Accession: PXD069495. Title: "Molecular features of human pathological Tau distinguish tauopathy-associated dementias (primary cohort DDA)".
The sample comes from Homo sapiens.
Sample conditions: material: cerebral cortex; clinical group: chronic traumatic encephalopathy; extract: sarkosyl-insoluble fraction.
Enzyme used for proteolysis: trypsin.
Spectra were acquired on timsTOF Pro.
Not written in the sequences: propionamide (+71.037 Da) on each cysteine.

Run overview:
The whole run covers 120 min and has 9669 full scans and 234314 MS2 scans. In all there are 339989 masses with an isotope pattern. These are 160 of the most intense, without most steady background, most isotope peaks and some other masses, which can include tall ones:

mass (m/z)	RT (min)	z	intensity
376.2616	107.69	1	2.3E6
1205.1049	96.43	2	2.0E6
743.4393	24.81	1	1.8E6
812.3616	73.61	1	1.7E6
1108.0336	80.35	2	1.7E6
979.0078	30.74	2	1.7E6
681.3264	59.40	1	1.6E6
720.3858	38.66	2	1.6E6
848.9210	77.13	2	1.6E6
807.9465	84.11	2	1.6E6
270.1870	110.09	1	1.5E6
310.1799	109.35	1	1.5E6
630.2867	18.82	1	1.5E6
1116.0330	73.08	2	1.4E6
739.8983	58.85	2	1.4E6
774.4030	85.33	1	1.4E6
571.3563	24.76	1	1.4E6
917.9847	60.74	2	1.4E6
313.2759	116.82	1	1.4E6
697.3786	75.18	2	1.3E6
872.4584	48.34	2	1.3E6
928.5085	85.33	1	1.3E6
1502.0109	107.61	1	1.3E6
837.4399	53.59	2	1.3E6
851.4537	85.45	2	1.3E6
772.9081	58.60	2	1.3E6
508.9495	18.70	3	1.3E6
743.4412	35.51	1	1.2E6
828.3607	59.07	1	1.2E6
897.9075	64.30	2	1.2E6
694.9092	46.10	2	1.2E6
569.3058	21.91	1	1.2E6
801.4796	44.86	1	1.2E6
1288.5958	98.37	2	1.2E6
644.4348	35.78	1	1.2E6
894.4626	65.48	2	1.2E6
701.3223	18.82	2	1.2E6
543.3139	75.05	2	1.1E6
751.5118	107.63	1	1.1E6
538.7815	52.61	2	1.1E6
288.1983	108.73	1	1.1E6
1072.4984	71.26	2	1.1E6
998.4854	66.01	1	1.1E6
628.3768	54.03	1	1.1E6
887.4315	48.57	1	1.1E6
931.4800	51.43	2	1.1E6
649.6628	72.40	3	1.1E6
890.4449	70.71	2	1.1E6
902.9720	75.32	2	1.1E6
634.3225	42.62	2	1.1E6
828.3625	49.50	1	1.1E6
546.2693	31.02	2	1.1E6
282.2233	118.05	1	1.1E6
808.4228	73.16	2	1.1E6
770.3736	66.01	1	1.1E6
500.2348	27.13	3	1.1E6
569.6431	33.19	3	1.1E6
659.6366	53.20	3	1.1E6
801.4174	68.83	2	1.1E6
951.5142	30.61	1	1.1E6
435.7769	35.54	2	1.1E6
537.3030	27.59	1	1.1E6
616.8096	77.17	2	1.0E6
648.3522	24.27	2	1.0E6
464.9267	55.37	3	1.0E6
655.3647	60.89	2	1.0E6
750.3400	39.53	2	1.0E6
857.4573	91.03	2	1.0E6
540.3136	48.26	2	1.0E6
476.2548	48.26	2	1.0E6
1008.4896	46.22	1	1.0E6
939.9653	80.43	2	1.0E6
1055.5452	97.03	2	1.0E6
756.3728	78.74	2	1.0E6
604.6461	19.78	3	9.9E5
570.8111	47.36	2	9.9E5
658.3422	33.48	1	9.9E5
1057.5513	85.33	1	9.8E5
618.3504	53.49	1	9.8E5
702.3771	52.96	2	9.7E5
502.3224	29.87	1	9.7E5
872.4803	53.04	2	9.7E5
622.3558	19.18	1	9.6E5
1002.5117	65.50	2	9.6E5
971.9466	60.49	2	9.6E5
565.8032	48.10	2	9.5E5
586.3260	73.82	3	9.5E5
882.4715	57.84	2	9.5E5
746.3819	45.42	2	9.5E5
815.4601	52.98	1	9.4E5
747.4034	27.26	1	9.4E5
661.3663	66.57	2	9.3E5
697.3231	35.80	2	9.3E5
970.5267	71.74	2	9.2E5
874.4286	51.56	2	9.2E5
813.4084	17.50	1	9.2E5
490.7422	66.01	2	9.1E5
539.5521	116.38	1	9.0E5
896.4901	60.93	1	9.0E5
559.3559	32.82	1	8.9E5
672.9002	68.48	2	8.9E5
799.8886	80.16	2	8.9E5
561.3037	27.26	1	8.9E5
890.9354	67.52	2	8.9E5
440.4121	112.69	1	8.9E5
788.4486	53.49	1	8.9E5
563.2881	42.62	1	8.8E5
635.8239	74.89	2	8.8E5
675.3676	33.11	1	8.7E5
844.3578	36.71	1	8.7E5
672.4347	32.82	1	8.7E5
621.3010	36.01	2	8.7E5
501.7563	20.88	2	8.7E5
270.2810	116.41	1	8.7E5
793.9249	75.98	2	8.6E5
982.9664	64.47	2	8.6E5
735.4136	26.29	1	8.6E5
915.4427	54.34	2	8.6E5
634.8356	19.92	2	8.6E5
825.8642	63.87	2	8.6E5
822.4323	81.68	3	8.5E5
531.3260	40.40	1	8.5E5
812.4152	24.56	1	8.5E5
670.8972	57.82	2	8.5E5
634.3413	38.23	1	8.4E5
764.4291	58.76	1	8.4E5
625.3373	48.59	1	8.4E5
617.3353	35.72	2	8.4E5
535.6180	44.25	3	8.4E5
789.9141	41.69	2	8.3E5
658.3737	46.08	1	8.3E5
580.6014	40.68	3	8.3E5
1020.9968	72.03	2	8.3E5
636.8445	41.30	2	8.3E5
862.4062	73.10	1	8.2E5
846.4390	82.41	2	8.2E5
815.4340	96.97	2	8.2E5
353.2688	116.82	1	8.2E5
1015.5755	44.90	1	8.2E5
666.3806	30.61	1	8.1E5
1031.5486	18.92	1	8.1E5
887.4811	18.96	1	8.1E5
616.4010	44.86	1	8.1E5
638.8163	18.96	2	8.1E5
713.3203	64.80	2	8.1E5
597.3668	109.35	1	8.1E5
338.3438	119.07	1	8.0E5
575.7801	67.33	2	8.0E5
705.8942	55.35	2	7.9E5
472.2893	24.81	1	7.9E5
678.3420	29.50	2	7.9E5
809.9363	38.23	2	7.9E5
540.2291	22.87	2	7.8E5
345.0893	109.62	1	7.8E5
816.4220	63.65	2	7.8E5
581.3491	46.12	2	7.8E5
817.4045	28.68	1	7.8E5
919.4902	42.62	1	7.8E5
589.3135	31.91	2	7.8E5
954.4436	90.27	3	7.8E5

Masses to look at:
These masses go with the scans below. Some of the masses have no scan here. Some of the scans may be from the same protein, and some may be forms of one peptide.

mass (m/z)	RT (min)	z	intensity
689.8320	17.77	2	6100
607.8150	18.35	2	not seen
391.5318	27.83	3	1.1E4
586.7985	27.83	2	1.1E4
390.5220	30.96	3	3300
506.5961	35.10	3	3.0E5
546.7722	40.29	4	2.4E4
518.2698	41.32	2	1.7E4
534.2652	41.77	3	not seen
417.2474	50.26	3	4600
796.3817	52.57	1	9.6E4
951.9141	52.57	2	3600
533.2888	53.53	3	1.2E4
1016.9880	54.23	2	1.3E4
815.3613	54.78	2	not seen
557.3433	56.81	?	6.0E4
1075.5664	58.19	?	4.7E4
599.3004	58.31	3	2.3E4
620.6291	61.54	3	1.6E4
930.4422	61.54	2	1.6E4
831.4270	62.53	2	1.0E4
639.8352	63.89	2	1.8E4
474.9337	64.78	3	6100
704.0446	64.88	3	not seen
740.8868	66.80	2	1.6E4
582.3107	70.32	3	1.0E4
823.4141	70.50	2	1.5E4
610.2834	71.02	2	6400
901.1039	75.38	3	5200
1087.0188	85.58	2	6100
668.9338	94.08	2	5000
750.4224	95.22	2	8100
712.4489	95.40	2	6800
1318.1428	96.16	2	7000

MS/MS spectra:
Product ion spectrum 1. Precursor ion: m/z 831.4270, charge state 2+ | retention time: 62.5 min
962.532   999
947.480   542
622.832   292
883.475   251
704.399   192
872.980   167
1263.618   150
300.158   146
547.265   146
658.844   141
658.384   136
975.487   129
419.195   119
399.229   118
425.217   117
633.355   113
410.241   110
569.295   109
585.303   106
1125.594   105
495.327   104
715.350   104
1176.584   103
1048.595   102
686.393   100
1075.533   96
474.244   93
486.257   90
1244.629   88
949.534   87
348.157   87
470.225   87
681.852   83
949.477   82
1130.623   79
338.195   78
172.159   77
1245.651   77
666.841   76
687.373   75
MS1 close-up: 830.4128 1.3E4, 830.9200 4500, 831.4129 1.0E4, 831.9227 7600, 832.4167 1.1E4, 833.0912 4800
Best hit: DAIVSTQPAMM(ox)VNLR 45%; DAIVSTQPAM(ox)MVNLR 45%
These differ only in where the modification sits.
Protein: Phospholipid transfer protein C2CD2L (C2CD2L, O14523)
Fragment assignments, assuming the first: 300.158 is b(3) | 399.229 is b(4) | 474.244 is y(8) 2+ | 486.257 is b(5) | 569.295 is b(6)-H2O | 681.852 is y(12) 2+ | 715.350 is b(7) | 947.480 is y(8) | 1075.533 is y(9) | 1176.584 is y(10) | 1263.618 is y(11)

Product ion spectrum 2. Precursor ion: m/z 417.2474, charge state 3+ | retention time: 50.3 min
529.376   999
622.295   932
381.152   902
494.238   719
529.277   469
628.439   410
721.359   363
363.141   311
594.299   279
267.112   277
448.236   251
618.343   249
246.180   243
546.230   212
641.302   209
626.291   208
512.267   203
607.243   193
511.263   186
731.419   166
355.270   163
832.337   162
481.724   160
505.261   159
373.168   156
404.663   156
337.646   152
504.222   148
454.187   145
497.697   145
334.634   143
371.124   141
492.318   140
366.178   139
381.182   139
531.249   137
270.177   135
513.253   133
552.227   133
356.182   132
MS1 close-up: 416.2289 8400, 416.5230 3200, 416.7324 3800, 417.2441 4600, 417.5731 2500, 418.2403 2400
Best hit: EHNLQVLGLVK 99%
Protein: Neogenin (NEO1, Q92859)
Fragment assignments: 246.180 is y(2) | 267.112 is b(2) | 363.141 is b(3)-H2O | 381.152 is b(3) | 492.318 is y(9) 2+ | 494.238 is b(4) | 529.376 is y(5) | 594.299 is a(5) | 622.295 is b(5) | 628.439 is y(6) | 721.359 is b(6)

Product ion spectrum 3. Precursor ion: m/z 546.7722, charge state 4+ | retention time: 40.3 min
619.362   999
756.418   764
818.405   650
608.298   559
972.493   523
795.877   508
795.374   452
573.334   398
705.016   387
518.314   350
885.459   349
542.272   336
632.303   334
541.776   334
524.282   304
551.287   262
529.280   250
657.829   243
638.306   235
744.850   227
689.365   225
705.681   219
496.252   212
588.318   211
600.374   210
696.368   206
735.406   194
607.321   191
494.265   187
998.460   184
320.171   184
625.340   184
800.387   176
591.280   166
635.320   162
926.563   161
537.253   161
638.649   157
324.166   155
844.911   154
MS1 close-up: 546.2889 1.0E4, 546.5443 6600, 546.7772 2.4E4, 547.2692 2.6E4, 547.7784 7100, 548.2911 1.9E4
Best hit: ASISHVTCVDQSEHTMVLR 99%
Protein: Phospholipid transfer protein C2CD2L (C2CD2L, O14523)
Fragment assignments: 324.166 is SHV internal | 496.252 is b(5) | 518.314 is y(4) | 541.776 is y(9)-H2O 2+ | 542.272 is prec-H2O 4+ | 608.298 is y(10) 2+ | 619.362 is y(5) | 638.306 is y(16) 3+ | 657.829 is y(11) 2+ | 696.368 is b(7) | 705.016 is y(18) 3+ | 744.850 is y(12) 2+ | 756.418 is y(6) | 795.374 is y(13) 2+ | 795.877 is y(13) 2+ isotope | 844.911 is y(14) 2+ | 885.459 is y(7) | 972.493 is y(8)

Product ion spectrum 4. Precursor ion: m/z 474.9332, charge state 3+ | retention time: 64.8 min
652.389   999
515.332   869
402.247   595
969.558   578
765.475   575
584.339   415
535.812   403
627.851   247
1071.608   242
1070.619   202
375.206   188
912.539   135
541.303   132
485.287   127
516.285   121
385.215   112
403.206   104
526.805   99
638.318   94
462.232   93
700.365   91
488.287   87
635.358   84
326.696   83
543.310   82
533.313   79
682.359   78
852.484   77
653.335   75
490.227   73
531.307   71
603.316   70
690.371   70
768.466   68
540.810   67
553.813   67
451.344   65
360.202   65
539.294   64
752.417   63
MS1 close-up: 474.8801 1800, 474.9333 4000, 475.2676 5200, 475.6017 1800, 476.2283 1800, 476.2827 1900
Best hit: APSPTGFLHLGGLR 99%
Protein: Nondiscriminating glutamyl-tRNA synthetase EARS2, mitochondrial (EARS2, Q5JPH6)
Fragment assignments: 326.696 is y(6) 2+ | 385.215 is y(4)-NH3 | 402.247 is y(4) | 485.287 is y(9) 2+ | 515.332 is y(5) | 516.285 is PTGFL internal | 526.805 is y(10)-H2O 2+ | 535.812 is y(10) 2+ | 584.339 is y(11) 2+ | 627.851 is y(12) 2+ | 635.358 is y(6)-NH3 | 652.389 is y(6) | 765.475 is y(7) | 912.539 is y(8) | 969.558 is y(9) | 1070.619 is y(10)

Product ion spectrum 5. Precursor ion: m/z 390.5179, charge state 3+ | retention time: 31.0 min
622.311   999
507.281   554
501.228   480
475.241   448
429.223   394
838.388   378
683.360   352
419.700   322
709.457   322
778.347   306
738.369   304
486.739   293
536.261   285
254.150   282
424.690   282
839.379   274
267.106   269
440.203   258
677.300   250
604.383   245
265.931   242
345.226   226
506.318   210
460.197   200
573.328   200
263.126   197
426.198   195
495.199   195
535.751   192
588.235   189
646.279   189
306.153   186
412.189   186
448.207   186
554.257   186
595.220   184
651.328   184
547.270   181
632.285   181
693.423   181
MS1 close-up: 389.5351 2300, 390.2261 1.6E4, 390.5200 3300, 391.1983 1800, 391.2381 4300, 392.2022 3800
Best hit: no confident match

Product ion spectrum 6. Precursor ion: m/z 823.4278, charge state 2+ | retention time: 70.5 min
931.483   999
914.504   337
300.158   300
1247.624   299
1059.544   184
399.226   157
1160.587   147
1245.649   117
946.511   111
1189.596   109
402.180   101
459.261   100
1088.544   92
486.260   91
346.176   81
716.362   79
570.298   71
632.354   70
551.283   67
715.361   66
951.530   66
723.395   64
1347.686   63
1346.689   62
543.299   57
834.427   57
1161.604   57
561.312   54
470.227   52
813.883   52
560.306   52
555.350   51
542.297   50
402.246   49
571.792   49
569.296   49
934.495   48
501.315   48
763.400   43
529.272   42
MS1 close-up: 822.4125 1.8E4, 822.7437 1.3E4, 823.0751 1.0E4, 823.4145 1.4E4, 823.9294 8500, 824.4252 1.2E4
Best hit: DAIVSTQPAMMVNLR 99%
Protein: Phospholipid transfer protein C2CD2L (C2CD2L, O14523)
Fragment assignments: 300.158 is b(3) | 399.226 is b(4) | 402.246 is y(3) | 486.260 is b(5) | 501.315 is y(4) | 569.296 is b(6)-H2O | 571.792 is y(10)-H2O 2+ | 632.354 is y(5) | 715.361 is b(7) | 763.400 is y(6) | 834.427 is y(7) | 931.483 is y(8) | 1059.544 is y(9) | 1160.587 is y(10) | 1247.624 is y(11) | 1346.689 is y(12) | 1347.686 is y(12) isotope

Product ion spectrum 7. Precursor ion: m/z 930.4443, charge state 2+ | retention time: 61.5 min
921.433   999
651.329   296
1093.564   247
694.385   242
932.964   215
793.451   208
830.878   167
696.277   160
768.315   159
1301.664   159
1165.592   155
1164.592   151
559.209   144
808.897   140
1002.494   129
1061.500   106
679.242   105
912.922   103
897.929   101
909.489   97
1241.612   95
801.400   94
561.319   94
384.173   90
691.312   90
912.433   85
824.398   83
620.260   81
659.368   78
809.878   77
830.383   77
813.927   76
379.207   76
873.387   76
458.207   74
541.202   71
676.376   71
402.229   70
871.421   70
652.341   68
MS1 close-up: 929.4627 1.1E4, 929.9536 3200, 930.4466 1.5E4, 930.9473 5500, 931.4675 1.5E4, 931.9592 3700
Best hit: QDWEHAANDVSFATIR 90%
Protein: Signal transducer and activator of transcription 1-alpha/beta (STAT1, P42224)
Fragment assignments: 541.202 is b(4)-H2O | 559.209 is b(4) | 651.329 is y(12) 2+ | 676.376 is y(6)-H2O | 679.242 is b(5)-NH3 | 694.385 is y(6) | 696.277 is b(5) | 793.451 is y(7) | 808.897 is y(14) 2+ | 921.433 is prec-H2O 2+ | 1093.564 is y(10) | 1164.592 is y(11) | 1165.592 is y(11) isotope | 1301.664 is y(12)

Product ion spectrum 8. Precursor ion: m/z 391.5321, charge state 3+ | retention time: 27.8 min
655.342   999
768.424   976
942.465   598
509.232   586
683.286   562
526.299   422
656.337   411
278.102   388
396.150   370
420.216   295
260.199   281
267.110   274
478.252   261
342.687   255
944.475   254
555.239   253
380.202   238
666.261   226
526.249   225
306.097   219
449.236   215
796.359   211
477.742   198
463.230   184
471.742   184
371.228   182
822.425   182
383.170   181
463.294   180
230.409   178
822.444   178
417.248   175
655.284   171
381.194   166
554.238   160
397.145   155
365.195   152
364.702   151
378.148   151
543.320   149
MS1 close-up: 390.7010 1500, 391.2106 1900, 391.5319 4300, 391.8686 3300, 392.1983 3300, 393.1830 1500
Best hit: VMCIEHEIK 99%
Protein: Signal transducer and activator of transcription 1-alpha/beta (STAT1, P42224)
Fragment assignments: 260.199 is y(2) | 371.228 is y(3)-H2O | 396.150 is EHE internal | 463.230 is y(7)-NH3 2+ | 471.742 is y(7) 2+ | 526.299 is y(4) | 554.238 is CIEH internal | 655.342 is y(5) | 768.424 is y(6) | 942.465 is y(7)

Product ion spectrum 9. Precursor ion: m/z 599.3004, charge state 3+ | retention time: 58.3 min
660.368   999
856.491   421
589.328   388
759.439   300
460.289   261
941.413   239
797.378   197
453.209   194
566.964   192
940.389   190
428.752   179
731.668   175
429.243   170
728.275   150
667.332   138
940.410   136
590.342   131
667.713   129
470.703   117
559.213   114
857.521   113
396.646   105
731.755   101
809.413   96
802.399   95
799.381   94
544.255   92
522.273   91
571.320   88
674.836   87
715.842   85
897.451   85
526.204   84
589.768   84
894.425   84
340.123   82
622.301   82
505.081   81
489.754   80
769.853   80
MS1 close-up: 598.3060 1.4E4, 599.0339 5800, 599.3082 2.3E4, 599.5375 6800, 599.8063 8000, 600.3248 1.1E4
Best hit: DSHLSN(deam)GLDPVAETAIR 70%; another sequence or form 30%
Protein: Phospholipid transfer protein C2CD2L (C2CD2L, O14523), if the peptide is right
Fragment assignments: 340.123 is b(3) | 428.752 is y(8) 2+ | 453.209 is b(4) | 460.289 is y(4) | 470.703 is b(9) 2+ | 571.320 is y(11) 2+ | 589.328 is y(5) | 660.368 is y(6) | 759.439 is y(7) | 802.399 is b(16)-H2O 2+ | 856.491 is y(8) | 940.410 is b(9)

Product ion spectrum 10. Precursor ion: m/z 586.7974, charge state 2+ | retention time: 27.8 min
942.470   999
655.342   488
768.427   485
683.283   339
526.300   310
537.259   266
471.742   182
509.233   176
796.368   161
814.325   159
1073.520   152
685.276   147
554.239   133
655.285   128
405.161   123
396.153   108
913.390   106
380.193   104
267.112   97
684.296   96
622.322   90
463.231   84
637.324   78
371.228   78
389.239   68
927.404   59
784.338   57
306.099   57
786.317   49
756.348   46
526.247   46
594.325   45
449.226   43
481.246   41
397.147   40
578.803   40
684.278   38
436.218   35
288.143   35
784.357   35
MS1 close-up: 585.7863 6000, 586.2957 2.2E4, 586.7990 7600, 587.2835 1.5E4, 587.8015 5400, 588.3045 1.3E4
The same neutral mass as scan 8, in a different charge state and at about the same time. Shared peaks include that scan's y(4), y(5), y(6), y(7) and y(7) 2+.
Best hit: VMCIEHEIK 99%
Protein: Signal transducer and activator of transcription 1-alpha/beta (STAT1, P42224)
Fragment assignments: 371.228 is y(3)-H2O | 380.193 is IEH internal | 389.239 is y(3) | 396.153 is EHE internal | 405.161 is b(3) | 463.231 is y(7)-NH3 2+ | 471.742 is y(7) 2+ | 509.233 is IEHE internal | 526.300 is y(4) | 537.259 is y(8) 2+ | 554.239 is CIEH internal | 637.324 is y(5)-H2O | 655.342 is y(5) | 768.427 is y(6) | 784.357 is b(6) | 913.390 is b(7) | 942.470 is y(7) | 1073.520 is y(8)

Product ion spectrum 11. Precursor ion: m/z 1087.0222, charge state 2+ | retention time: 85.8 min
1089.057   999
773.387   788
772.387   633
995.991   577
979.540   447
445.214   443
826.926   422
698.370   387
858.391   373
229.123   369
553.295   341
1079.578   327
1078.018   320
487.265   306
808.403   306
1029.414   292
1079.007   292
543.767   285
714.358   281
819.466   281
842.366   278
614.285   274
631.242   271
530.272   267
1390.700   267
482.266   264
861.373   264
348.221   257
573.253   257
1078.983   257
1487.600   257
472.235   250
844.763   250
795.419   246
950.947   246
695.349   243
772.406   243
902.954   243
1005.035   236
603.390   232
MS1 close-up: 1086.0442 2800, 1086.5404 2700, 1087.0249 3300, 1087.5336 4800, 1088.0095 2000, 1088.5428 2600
Best hit: AGSEVEWTEDLALDLGPQSR 60%; another sequence or form 40%
Protein: Phospholipid transfer protein C2CD2L (C2CD2L, O14523), if the peptide is right
Fragment assignments: 487.265 is y(4) | 573.253 is b(6) | 772.387 is y(7) | 842.366 is b(8)-H2O | 1078.018 is prec-H2O 2+

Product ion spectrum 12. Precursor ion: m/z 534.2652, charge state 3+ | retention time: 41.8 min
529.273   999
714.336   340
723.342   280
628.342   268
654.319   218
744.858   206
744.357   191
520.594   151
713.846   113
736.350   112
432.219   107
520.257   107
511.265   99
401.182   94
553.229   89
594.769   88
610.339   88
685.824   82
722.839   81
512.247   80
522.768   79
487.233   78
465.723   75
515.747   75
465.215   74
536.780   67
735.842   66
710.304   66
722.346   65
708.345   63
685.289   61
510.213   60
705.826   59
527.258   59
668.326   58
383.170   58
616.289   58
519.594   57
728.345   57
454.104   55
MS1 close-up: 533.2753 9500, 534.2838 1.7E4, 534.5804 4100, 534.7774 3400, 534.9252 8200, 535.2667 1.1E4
Best hit: no peptide assigned

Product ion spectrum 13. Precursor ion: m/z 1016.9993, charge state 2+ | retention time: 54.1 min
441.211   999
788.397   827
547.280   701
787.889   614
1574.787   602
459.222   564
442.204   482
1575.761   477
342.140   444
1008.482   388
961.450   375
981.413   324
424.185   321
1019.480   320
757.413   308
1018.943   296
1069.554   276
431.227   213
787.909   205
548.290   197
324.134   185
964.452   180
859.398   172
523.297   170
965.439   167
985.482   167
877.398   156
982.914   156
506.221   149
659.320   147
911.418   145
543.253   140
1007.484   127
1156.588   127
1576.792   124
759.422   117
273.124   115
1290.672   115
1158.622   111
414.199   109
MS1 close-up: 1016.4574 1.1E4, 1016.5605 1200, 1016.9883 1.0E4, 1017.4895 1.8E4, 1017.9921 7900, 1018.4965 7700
Best hit: NASSVPSSFSPNTPLPSTSR 90%
Protein: Serine/threonine-protein phosphatase 4 regulatory subunit 4 (PPP4R4, Q6NUP7)
Fragment assignments: 273.124 is b(3) | 342.140 is b(4)-H2O | 441.211 is b(5)-H2O | 459.222 is b(5) | 506.221 is PSSFS internal | 547.280 is y(5) | 757.413 is y(7) | 787.889 is y(15) 2+ | 788.397 is y(15) 2+ isotope | 859.398 is b(9)-H2O | 877.398 is b(9) | 964.452 is b(10) | 1008.482 is prec-NH3 2+ | 1069.554 is y(10) | 1156.588 is y(11) | 1574.787 is y(15)

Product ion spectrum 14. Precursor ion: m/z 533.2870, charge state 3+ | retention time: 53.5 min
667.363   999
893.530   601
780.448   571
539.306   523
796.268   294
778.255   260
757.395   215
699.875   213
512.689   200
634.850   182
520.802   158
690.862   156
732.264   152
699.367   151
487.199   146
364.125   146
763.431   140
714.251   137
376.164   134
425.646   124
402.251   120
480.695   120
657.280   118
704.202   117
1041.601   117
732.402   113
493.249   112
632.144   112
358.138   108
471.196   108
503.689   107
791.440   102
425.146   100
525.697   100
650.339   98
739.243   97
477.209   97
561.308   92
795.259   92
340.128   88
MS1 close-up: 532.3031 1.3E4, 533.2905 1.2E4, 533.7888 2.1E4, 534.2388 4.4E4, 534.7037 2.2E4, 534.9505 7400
Best hit: SLENNFLLQHNIR 99%
Protein: Signal transducer and activator of transcription 1-alpha/beta (STAT1, P42224)
Fragment assignments: 340.128 is ENN-H2O internal | 358.138 is ENN internal | 376.164 is NNF internal | 402.251 is y(3) | 493.249 is LQHN internal | 520.802 is y(8) 2+ | 539.306 is y(4) | 634.850 is y(10) 2+ | 650.339 is y(5)-NH3 | 667.363 is y(5) | 690.862 is y(11)-NH3 2+ | 699.367 is y(11) 2+ | 699.875 is y(11) 2+ isotope | 763.431 is y(6)-NH3 | 780.448 is y(6) | 893.530 is y(7)

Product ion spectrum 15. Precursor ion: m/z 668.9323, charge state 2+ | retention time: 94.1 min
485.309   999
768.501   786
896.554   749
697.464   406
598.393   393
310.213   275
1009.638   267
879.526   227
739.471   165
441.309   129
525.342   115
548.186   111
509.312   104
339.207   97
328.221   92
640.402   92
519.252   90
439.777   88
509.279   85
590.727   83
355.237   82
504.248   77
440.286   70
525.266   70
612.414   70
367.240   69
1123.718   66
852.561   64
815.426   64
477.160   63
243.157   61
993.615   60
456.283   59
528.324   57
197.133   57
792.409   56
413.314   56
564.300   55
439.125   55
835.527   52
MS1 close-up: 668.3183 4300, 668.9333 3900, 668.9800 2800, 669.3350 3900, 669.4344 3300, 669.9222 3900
Best hit: LTLLQAVLPQIK 99%
Protein: Rho GTPase-activating protein 44 (ARHGAP44, Q17R89)
Fragment assignments: 310.213 is b(3)-H2O | 328.221 is b(3) | 355.237 is LLQ internal | 413.314 is a(4) | 441.309 is b(4) | 456.283 is TLLQ internal | 485.309 is y(4) | 598.393 is y(5) | 640.402 is b(6) | 697.464 is y(6) | 739.471 is b(7) | 768.501 is y(7) | 835.527 is b(8)-NH3 | 852.561 is b(8) | 879.526 is y(8)-NH3 | 896.554 is y(8) | 1009.638 is y(9)

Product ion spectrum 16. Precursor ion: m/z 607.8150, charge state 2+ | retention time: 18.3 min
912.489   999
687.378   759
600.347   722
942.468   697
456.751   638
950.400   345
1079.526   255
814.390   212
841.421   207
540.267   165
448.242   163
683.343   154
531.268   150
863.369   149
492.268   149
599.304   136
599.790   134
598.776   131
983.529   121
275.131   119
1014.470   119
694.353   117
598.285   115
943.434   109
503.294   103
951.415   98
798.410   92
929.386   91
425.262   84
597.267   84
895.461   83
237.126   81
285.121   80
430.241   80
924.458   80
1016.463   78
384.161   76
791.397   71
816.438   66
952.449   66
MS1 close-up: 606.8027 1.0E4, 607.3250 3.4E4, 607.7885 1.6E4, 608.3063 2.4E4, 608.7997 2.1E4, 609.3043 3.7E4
Best hit: SGSAPQSPGASIR 90%
Protein: Neogenin (NEO1, Q92859)
Fragment assignments: 285.121 is b(4)-H2O | 456.751 is y(9) 2+ | 492.268 is y(10) 2+ | 503.294 is y(5) | 597.267 is b(7)-H2O | 599.304 is prec-NH3 2+ | 600.347 is y(6) | 687.378 is y(7) | 798.410 is y(8)-NH3 | 895.461 is y(9)-NH3 | 912.489 is y(9) | 983.529 is y(10)

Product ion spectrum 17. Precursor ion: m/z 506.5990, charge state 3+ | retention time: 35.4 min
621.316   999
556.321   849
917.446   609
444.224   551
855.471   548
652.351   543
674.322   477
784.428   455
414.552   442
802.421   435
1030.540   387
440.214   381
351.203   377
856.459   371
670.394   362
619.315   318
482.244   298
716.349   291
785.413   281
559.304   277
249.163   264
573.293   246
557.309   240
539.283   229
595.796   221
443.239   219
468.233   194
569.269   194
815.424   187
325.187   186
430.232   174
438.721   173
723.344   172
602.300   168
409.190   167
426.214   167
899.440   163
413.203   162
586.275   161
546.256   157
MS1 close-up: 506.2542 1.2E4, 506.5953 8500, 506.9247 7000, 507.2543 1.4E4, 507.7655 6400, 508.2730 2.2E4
Best hit: LYPNIDKDHAFGK 99%
Protein: Signal transducer and activator of transcription 1-alpha/beta (STAT1, P42224)
Fragment assignments: 249.163 is a(2) | 325.187 is PNI internal | 351.203 is y(3) | 440.214 is PNID internal | 559.304 is y(5) | 621.316 is y(11) 2+ | 674.322 is y(6) | 716.349 is b(6) | 802.421 is y(7) | 899.440 is y(8)-H2O | 917.446 is y(8) | 1030.540 is y(9)

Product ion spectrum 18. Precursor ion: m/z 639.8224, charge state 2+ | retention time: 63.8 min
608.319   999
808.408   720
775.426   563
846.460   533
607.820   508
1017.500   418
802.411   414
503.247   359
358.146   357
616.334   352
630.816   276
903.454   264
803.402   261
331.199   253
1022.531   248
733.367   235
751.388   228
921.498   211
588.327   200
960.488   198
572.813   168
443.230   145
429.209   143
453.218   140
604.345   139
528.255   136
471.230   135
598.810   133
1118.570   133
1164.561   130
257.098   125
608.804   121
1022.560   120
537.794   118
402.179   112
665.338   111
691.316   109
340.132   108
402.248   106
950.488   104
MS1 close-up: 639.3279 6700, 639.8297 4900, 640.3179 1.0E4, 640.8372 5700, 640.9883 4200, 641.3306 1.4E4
Best hit: (fo)-PMTLGYWNIR 85%; another sequence or form 15%
Protein: Glutathione S-transferase Mu 2 (GSTM2, P28161)
Fragment assignments: 257.098 is b(2) | 340.132 is b(3)-H2O | 358.146 is b(3) | 402.248 is y(3) | 453.218 is b(4)-H2O | 471.230 is b(4) | 528.255 is b(5) | 588.327 is y(4) | 630.816 is prec-H2O 2+ | 691.316 is b(6) | 751.388 is y(5) | 808.408 is y(6) | 921.498 is y(7) | 1022.531 is y(8)

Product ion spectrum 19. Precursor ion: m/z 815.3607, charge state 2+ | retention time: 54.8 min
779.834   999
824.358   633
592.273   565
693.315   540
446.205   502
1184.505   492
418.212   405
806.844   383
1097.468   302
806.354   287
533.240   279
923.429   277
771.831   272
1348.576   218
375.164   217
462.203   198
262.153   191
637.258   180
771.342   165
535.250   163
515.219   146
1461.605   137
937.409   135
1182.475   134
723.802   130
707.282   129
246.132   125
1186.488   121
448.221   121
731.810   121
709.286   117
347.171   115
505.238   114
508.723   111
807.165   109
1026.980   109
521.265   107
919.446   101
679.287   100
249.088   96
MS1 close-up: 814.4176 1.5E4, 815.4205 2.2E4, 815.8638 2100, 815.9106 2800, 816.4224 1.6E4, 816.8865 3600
Best hit: APNYSCVMTGSWDK 99%
Protein: mRNA export factor RAE1 (RAE1, P78406)
Fragment assignments: 375.164 is PNY internal | 418.212 is a(4) | 446.205 is b(4) | 448.221 is y(3) | 505.238 is a(5) | 515.219 is b(5)-H2O | 533.240 is b(5) | 535.250 is y(4) | 592.273 is y(5) | 679.287 is a(6) | 693.315 is y(6) | 707.282 is b(6) | 779.834 is y(13) 2+ | 806.354 is b(7) | 806.844 is prec-NH3 2+ | 824.358 is y(7) | 923.429 is y(8) | 937.409 is b(8) | 1097.468 is y(9) | 1182.475 is b(11) | 1184.505 is y(10) | 1461.605 is y(12)

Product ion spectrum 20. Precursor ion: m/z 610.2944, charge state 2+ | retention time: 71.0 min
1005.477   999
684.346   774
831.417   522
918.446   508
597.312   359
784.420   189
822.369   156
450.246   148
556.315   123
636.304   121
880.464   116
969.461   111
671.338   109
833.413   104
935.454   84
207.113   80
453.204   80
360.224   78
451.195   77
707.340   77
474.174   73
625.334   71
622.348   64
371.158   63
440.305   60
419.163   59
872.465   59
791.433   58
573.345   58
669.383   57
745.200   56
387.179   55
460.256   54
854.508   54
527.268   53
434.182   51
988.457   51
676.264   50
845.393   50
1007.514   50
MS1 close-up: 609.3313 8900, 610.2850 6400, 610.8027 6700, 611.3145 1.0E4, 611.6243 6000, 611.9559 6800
Best hit: unknown

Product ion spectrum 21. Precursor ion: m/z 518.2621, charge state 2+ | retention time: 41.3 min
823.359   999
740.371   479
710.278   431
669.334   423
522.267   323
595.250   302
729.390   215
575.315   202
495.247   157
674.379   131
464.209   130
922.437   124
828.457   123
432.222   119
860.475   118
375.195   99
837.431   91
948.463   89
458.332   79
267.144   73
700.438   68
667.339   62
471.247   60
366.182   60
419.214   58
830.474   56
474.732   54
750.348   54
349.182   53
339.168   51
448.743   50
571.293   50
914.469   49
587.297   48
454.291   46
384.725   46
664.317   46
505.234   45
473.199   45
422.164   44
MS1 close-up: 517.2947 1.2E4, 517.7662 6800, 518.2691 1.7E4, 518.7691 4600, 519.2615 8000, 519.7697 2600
Best hit: LVLDMDSSR 99%
Protein: Rho GTPase-activating protein 44 (ARHGAP44, Q17R89)
Fragment assignments: 349.182 is y(3) | 464.209 is y(4) | 595.250 is y(5) | 710.278 is y(6) | 823.359 is y(7) | 922.437 is y(8)

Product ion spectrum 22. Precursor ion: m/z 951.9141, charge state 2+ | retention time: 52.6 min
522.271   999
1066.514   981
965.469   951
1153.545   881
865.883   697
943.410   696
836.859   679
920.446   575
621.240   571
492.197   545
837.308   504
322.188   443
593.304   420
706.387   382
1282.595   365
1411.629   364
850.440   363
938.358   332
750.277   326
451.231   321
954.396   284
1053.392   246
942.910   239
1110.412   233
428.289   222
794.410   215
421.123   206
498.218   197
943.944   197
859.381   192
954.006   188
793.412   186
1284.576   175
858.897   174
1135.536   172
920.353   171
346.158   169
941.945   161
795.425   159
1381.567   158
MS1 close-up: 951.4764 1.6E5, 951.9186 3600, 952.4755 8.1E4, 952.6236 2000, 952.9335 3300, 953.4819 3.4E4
Best hit: VMNM(ox)EESTN(deam)GSLAAEFR 90%; VM(ox)NMEESTN(deam)GSLAAEFR 10%
These differ only in where the modification sits.
Protein: Signal transducer and activator of transcription 1-alpha/beta (STAT1, P42224)
Fragment assignments, assuming the first: 322.188 is y(2) | 451.231 is y(3) | 492.197 is b(4) | 522.271 is y(4) | 593.304 is y(5) | 621.240 is b(5) | 706.387 is y(6) | 750.277 is b(6) | 793.412 is y(7) | 836.859 is y(15) 2+ | 837.308 is b(7) | 850.440 is y(8) | 920.353 is b(8)-H2O | 938.358 is b(8) | 942.910 is prec-H2O 2+ | 943.410 is prec-NH3 2+ | 965.469 is y(9) | 1053.392 is b(9) | 1066.514 is y(10) | 1110.412 is b(10) | 1135.536 is y(11)-H2O | 1153.545 is y(11) | 1282.595 is y(12) | 1381.567 is b(13) | 1411.629 is y(13)

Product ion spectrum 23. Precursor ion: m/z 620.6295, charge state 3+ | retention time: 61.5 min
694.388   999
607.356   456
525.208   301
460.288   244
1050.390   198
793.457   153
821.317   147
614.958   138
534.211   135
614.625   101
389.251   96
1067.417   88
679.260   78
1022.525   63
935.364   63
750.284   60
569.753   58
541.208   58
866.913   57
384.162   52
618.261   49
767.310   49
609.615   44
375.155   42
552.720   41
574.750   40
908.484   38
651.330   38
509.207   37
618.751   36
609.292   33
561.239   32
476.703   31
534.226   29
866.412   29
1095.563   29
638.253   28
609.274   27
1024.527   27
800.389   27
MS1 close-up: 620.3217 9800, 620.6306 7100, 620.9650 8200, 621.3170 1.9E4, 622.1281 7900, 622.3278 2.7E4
Same neutral mass as scan 7, in a different charge state and at about the same time. Shared peaks include scan 7's y(6), y(7) and y(12) 2+.
Best hit: QDWEHAANDVSFATIR 99%
Protein: Signal transducer and activator of transcription 1-alpha/beta (STAT1, P42224)
Fragment assignments: 375.155 is b(6)-H2O 2+ | 384.162 is b(6) 2+ | 389.251 is y(3) | 460.288 is y(4) | 476.703 is b(8) 2+ | 525.208 is b(9)-H2O 2+ | 534.211 is b(9) 2+ | 541.208 is b(4)-H2O | 607.356 is y(5) | 614.625 is prec-H2O 3+ | 614.958 is prec-NH3 3+ | 618.261 is b(11)-H2O 2+ | 618.751 is b(11)-NH3 2+ | 651.330 is y(12) 2+ | 694.388 is y(6) | 750.284 is b(6)-NH3 | 767.310 is b(6) | 793.457 is y(7) | 800.389 is y(14)-NH3 2+ | 821.317 is b(7)-NH3 | 866.412 is y(15) 2+ | 866.913 is y(15) 2+ isotope | 908.484 is y(8) | 935.364 is b(8)-NH3 | 1022.525 is y(9) | 1050.390 is b(9)-NH3 | 1067.417 is b(9)

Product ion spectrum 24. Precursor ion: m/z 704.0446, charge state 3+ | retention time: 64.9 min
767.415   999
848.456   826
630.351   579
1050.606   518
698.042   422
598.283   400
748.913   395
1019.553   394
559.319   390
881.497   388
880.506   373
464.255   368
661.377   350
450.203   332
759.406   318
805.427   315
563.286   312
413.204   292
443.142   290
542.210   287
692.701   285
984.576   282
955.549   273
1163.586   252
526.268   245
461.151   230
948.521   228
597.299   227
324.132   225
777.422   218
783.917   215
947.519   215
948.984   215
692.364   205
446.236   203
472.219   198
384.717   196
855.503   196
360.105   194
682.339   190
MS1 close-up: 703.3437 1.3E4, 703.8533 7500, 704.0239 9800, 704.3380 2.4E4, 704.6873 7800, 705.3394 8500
Best hit: QTISNACGTIGLIHAIANNK 90%
Protein: Ubiquitin carboxyl-terminal hydrolase isozyme L3 (UCHL3, P15374)
Fragment assignments: 413.204 is b(4)-NH3 | 446.236 is y(4) | 526.268 is b(5)-H2O | 559.319 is y(5) | 597.299 is b(6)-H2O | 598.283 is b(6)-NH3 | 630.351 is y(6) | 661.377 is y(13) 2+ | 698.042 is prec-H2O 3+ | 767.415 is y(7) | 783.917 is y(15) 2+ | 880.506 is y(8) | 1050.606 is y(10)

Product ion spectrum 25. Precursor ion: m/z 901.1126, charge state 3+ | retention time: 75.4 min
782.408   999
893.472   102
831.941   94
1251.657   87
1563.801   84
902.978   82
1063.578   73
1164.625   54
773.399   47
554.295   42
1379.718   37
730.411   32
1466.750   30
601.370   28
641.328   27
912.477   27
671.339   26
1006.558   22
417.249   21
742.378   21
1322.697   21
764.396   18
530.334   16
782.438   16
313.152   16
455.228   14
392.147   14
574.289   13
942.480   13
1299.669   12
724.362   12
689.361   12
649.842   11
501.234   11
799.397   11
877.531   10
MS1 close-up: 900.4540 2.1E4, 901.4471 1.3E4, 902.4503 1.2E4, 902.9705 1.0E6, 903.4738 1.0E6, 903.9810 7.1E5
Best hit: AALDCCVVDVQEYSADPHAIAGALK 60%; another sequence or form 40%
Protein: Rho GTPase-activating protein 44 (ARHGAP44, Q17R89), if the peptide is right
Fragment assignments: 877.531 is y(9) | 942.480 is y(18) 2+ | 1063.578 is y(11)

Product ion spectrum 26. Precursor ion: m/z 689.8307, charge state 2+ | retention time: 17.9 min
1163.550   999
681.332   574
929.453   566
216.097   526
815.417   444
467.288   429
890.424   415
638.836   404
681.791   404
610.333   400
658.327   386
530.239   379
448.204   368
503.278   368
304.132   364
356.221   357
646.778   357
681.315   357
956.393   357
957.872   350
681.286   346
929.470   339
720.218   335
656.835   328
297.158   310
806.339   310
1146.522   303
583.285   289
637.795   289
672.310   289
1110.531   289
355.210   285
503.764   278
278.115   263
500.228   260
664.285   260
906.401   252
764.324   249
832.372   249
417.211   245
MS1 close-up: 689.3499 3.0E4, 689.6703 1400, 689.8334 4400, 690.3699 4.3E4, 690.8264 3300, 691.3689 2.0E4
Best hit: SQSFNNQAFHAK 90%
Protein: Serine/threonine-protein phosphatase 4 regulatory subunit 4 (PPP4R4, Q6NUP7)
Fragment assignments: 216.097 is b(2) | 355.210 is y(3) | 637.795 is y(11)-NH3 2+ | 681.315 is prec-NH3 2+ | 806.339 is b(7) | 815.417 is y(7) | 929.453 is y(8) | 1146.522 is y(10)-NH3 | 1163.550 is y(10)

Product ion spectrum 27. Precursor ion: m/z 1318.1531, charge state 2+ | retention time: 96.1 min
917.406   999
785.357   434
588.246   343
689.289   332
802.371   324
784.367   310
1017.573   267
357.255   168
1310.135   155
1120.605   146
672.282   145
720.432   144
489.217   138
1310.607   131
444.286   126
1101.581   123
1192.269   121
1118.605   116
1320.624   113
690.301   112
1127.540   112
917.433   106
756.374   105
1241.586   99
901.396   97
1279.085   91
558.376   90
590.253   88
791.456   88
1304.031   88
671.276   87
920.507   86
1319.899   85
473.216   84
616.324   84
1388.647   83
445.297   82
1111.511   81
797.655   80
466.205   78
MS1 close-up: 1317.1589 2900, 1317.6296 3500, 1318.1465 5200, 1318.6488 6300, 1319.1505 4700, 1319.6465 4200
Best hit: CENVATLDPINFETPEAYISLPK 99%
Protein: Neurexin-3 (NRXN3, Q9Y4C0)
Fragment assignments: 357.255 is y(3) | 444.286 is y(4) | 588.246 is b(5) | 671.276 is b(6)-H2O | 689.289 is b(6) | 720.432 is y(6) | 784.367 is b(7)-H2O | 785.357 is b(7)-NH3 | 791.456 is y(7) | 802.371 is b(7) | 917.406 is b(8) | 920.507 is y(8) | 1017.573 is y(9) | 1101.581 is y(10)-NH3 | 1118.605 is y(10) | 1127.540 is b(10) | 1241.586 is b(11) | 1388.647 is b(12)

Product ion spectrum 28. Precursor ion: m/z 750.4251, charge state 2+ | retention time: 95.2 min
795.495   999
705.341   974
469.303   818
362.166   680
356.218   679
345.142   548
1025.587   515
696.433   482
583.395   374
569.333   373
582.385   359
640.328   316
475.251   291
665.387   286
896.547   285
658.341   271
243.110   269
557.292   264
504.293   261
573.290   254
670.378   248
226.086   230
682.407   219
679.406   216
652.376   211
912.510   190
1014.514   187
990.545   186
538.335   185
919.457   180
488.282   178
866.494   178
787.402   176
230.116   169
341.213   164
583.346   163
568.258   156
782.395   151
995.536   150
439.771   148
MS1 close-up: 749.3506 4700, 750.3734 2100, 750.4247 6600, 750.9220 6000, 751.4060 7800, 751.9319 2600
Best hit: IIELLNVTELTQN 99%
Protein: Signal transducer and activator of transcription 1-alpha/beta (STAT1, P42224)
Fragment assignments: 243.110 is y(2)-H2O | 345.142 is y(3)-NH3 | 356.218 is b(3) | 362.166 is y(3) | 469.303 is b(4) | 475.251 is y(4) | 582.385 is b(5) | 679.406 is b(6)-NH3 | 696.433 is b(6) | 705.341 is y(6) | 795.495 is b(7) | 896.547 is b(8) | 1014.514 is y(9)-NH3 | 1025.587 is b(9)

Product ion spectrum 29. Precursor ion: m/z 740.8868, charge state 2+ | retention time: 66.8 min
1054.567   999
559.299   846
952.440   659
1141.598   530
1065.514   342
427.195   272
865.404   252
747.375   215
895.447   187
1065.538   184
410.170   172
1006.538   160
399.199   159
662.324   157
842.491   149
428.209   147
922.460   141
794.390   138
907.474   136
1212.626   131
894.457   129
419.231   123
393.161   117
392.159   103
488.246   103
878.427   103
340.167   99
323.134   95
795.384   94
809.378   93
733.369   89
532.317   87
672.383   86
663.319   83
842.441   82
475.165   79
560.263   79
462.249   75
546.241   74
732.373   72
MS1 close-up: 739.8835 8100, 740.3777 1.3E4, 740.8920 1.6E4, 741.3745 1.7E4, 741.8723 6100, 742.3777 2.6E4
Best hit: GPNASPDGLIPWTR 99%
Protein: Signal transducer and activator of transcription 1-alpha/beta (STAT1, P42224)
Fragment assignments: 323.134 is b(4)-NH3 | 340.167 is b(4) | 399.199 is a(5) | 410.170 is b(5)-NH3 | 427.195 is b(5) | 462.249 is y(3) | 559.299 is y(4) | 672.383 is y(5) | 732.373 is prec-NH3 2+ | 809.378 is b(9) | 842.491 is y(7) | 922.460 is b(10) | 1054.567 is y(9) | 1141.598 is y(10) | 1212.626 is y(11)

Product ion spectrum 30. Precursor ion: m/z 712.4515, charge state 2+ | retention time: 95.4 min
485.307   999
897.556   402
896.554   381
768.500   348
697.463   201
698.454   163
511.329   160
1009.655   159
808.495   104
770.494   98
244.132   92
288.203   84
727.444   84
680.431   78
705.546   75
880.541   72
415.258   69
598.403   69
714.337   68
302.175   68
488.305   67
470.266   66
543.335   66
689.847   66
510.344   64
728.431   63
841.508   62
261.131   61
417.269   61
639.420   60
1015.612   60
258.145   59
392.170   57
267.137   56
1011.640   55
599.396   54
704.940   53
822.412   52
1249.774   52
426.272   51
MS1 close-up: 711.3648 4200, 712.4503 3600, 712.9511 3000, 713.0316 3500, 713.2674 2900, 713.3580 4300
Against scan 15, this peptide measures about 87.04 Da heavier. Recurring here: scan 15's y(4), y(5), y(6), y(7), y(8) and y(9). Shifted by that mass: scan 15's b(3) to 415.258 (b(4) here), b(6) to 727.444 (b(7) here).
Best hit: SLTLLQAVLPQIK 99%
Protein: Rho GTPase-activating protein 44 (ARHGAP44, Q17R89)
Fragment assignments: 302.175 is b(3) | 415.258 is b(4) | 426.272 is LLQA internal | 485.307 is y(4) | 598.403 is y(5) | 680.431 is y(6)-NH3 | 697.463 is y(6) | 727.444 is b(7) | 768.500 is y(7) | 808.495 is b(8)-H2O | 896.554 is y(8) | 897.556 is y(8) isotope | 1009.655 is y(9)

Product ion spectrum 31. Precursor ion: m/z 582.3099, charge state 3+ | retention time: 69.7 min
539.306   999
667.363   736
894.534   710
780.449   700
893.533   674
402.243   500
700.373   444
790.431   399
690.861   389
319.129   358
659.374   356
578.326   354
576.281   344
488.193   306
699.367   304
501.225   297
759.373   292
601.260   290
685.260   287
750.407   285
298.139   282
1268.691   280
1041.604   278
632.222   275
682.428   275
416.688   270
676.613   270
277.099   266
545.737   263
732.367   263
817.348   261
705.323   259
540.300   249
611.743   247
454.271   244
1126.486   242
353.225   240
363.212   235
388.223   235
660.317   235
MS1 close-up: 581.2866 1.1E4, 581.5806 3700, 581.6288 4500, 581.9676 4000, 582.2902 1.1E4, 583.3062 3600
Relative to scan 14, this peptide measures about 147.07 Da heavier. Recurring here: that scan's y(3), y(4), y(5), y(6), y(7) and y(11) 2+.
Best hit: FSLENNFLLQHNIR 99%
Protein: Signal transducer and activator of transcription 1-alpha/beta (STAT1, P42224)
Fragment assignments: 402.243 is y(3) | 539.306 is y(4) | 667.363 is y(5) | 690.861 is y(11)-NH3 2+ | 699.367 is y(11) 2+ | 705.323 is b(6) | 780.449 is y(6) | 790.431 is y(13)-H2O 2+ | 893.533 is y(7) | 894.534 is y(7) isotope | 1268.691 is y(10)

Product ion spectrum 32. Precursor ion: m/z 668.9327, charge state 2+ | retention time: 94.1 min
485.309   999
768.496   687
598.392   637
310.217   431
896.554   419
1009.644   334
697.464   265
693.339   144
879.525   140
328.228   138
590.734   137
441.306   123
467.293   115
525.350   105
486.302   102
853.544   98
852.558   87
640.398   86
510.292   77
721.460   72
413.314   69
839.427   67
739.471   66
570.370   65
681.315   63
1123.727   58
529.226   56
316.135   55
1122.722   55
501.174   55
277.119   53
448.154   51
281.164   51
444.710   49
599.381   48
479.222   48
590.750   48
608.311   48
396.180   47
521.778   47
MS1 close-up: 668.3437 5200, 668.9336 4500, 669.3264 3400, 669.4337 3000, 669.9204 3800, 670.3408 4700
Same precursor as scan 15 and at about the same time. The peaks in common include scan 15's b(7), b(8), y(4), y(5), y(6), y(7), y(8) and y(9).
Best hit: LTLLQAVLPQIK 99%
Protein: Rho GTPase-activating protein 44 (ARHGAP44, Q17R89)
Fragment assignments: 310.217 is b(3)-H2O | 328.228 is b(3) | 413.314 is a(4) | 441.306 is b(4) | 485.309 is y(4) | 598.392 is y(5) | 640.398 is b(6) | 697.464 is y(6) | 721.460 is b(7)-H2O | 739.471 is b(7) | 768.496 is y(7) | 852.558 is b(8) | 879.525 is y(8)-NH3 | 896.554 is y(8) | 1009.644 is y(9) | 1122.722 is y(10) | 1123.727 is y(10) isotope

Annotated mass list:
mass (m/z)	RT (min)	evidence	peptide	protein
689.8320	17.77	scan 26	SQSFNNQAFHAK	PPP4R4
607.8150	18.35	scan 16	SGSAPQSPGASIR	NEO1
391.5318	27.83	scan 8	VMCIEHEIK	STAT1
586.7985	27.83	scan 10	VMCIEHEIK	STAT1
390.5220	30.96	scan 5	unknown	-
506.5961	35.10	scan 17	LYPNIDKDHAFGK	STAT1
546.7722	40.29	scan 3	ASISHVTCVDQSEHTMVLR	C2CD2L
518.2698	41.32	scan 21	LVLDMDSSR	ARHGAP44
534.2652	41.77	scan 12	unknown	-
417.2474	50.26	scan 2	EHNLQVLGLVK	NEO1
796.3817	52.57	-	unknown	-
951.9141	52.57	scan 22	VMNM(ox)EESTN(deam)GSLAAEFR (site uncertain)	STAT1
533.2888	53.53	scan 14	SLENNFLLQHNIR	STAT1
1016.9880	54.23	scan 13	NASSVPSSFSPNTPLPSTSR	PPP4R4
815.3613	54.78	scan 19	APNYSCVMTGSWDK	RAE1
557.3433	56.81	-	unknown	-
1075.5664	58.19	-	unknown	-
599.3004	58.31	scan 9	DSHLSN(deam)GLDPVAETAIR (uncertain)	C2CD2L, if the peptide is right
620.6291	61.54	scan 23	QDWEHAANDVSFATIR	STAT1
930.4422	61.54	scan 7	QDWEHAANDVSFATIR	STAT1
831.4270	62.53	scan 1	DAIVSTQPAMM(ox)VNLR (site uncertain)	C2CD2L
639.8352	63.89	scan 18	(fo)-PMTLGYWNIR	GSTM2
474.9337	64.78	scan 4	APSPTGFLHLGGLR	EARS2
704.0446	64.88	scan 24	QTISNACGTIGLIHAIANNK	UCHL3
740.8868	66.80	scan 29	GPNASPDGLIPWTR	STAT1
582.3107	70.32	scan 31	FSLENNFLLQHNIR	STAT1
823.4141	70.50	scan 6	DAIVSTQPAMMVNLR	C2CD2L
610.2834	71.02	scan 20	unknown	-
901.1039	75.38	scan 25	AALDCCVVDVQEYSADPHAIAGALK (uncertain)	ARHGAP44, if the peptide is right
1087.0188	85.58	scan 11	AGSEVEWTEDLALDLGPQSR (uncertain)	C2CD2L, if the peptide is right
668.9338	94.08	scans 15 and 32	LTLLQAVLPQIK	ARHGAP44
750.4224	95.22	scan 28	IIELLNVTELTQN	STAT1
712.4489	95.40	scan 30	SLTLLQAVLPQIK	ARHGAP44
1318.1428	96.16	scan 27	CENVATLDPINFETPEAYISLPK	NRXN3

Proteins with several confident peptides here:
- Scans 1, 3 and 6: 2 peptides of Phospholipid transfer protein C2CD2L (C2CD2L, O14523). These scans cover residues 135-153 and 244-258 of its 706 residues. Scans 9 and 11 may belong here too.
- Scans 2 and 16: 2 peptides of Neogenin (NEO1, Q92859). These scans cover residues 36-48 and 392-402 of its 1461 residues.
- Scans 7, 8, 10, 14, 17, 22, 23, 28, 29 and 31: 8 peptides of Signal transducer and activator of transcription 1-alpha/beta (STAT1, P42224). These scans cover residues 41-56, 71-84, 153-161, 217-229, 389-405, 528-541 and 667-679 of its 750 residues.
- Scans 13 and 26: 2 peptides of Serine/threonine-protein phosphatase 4 regulatory subunit 4 (PPP4R4, Q6NUP7). These scans cover residues 773-784 and 824-843 of its 873 residues.
- Scans 15, 21, 30 and 32: 3 peptides of Rho GTPase-activating protein 44 (ARHGAP44, Q17R89). These scans cover residues 145-153 and 229-241 of its 818 residues. Scan 25 may belong here too.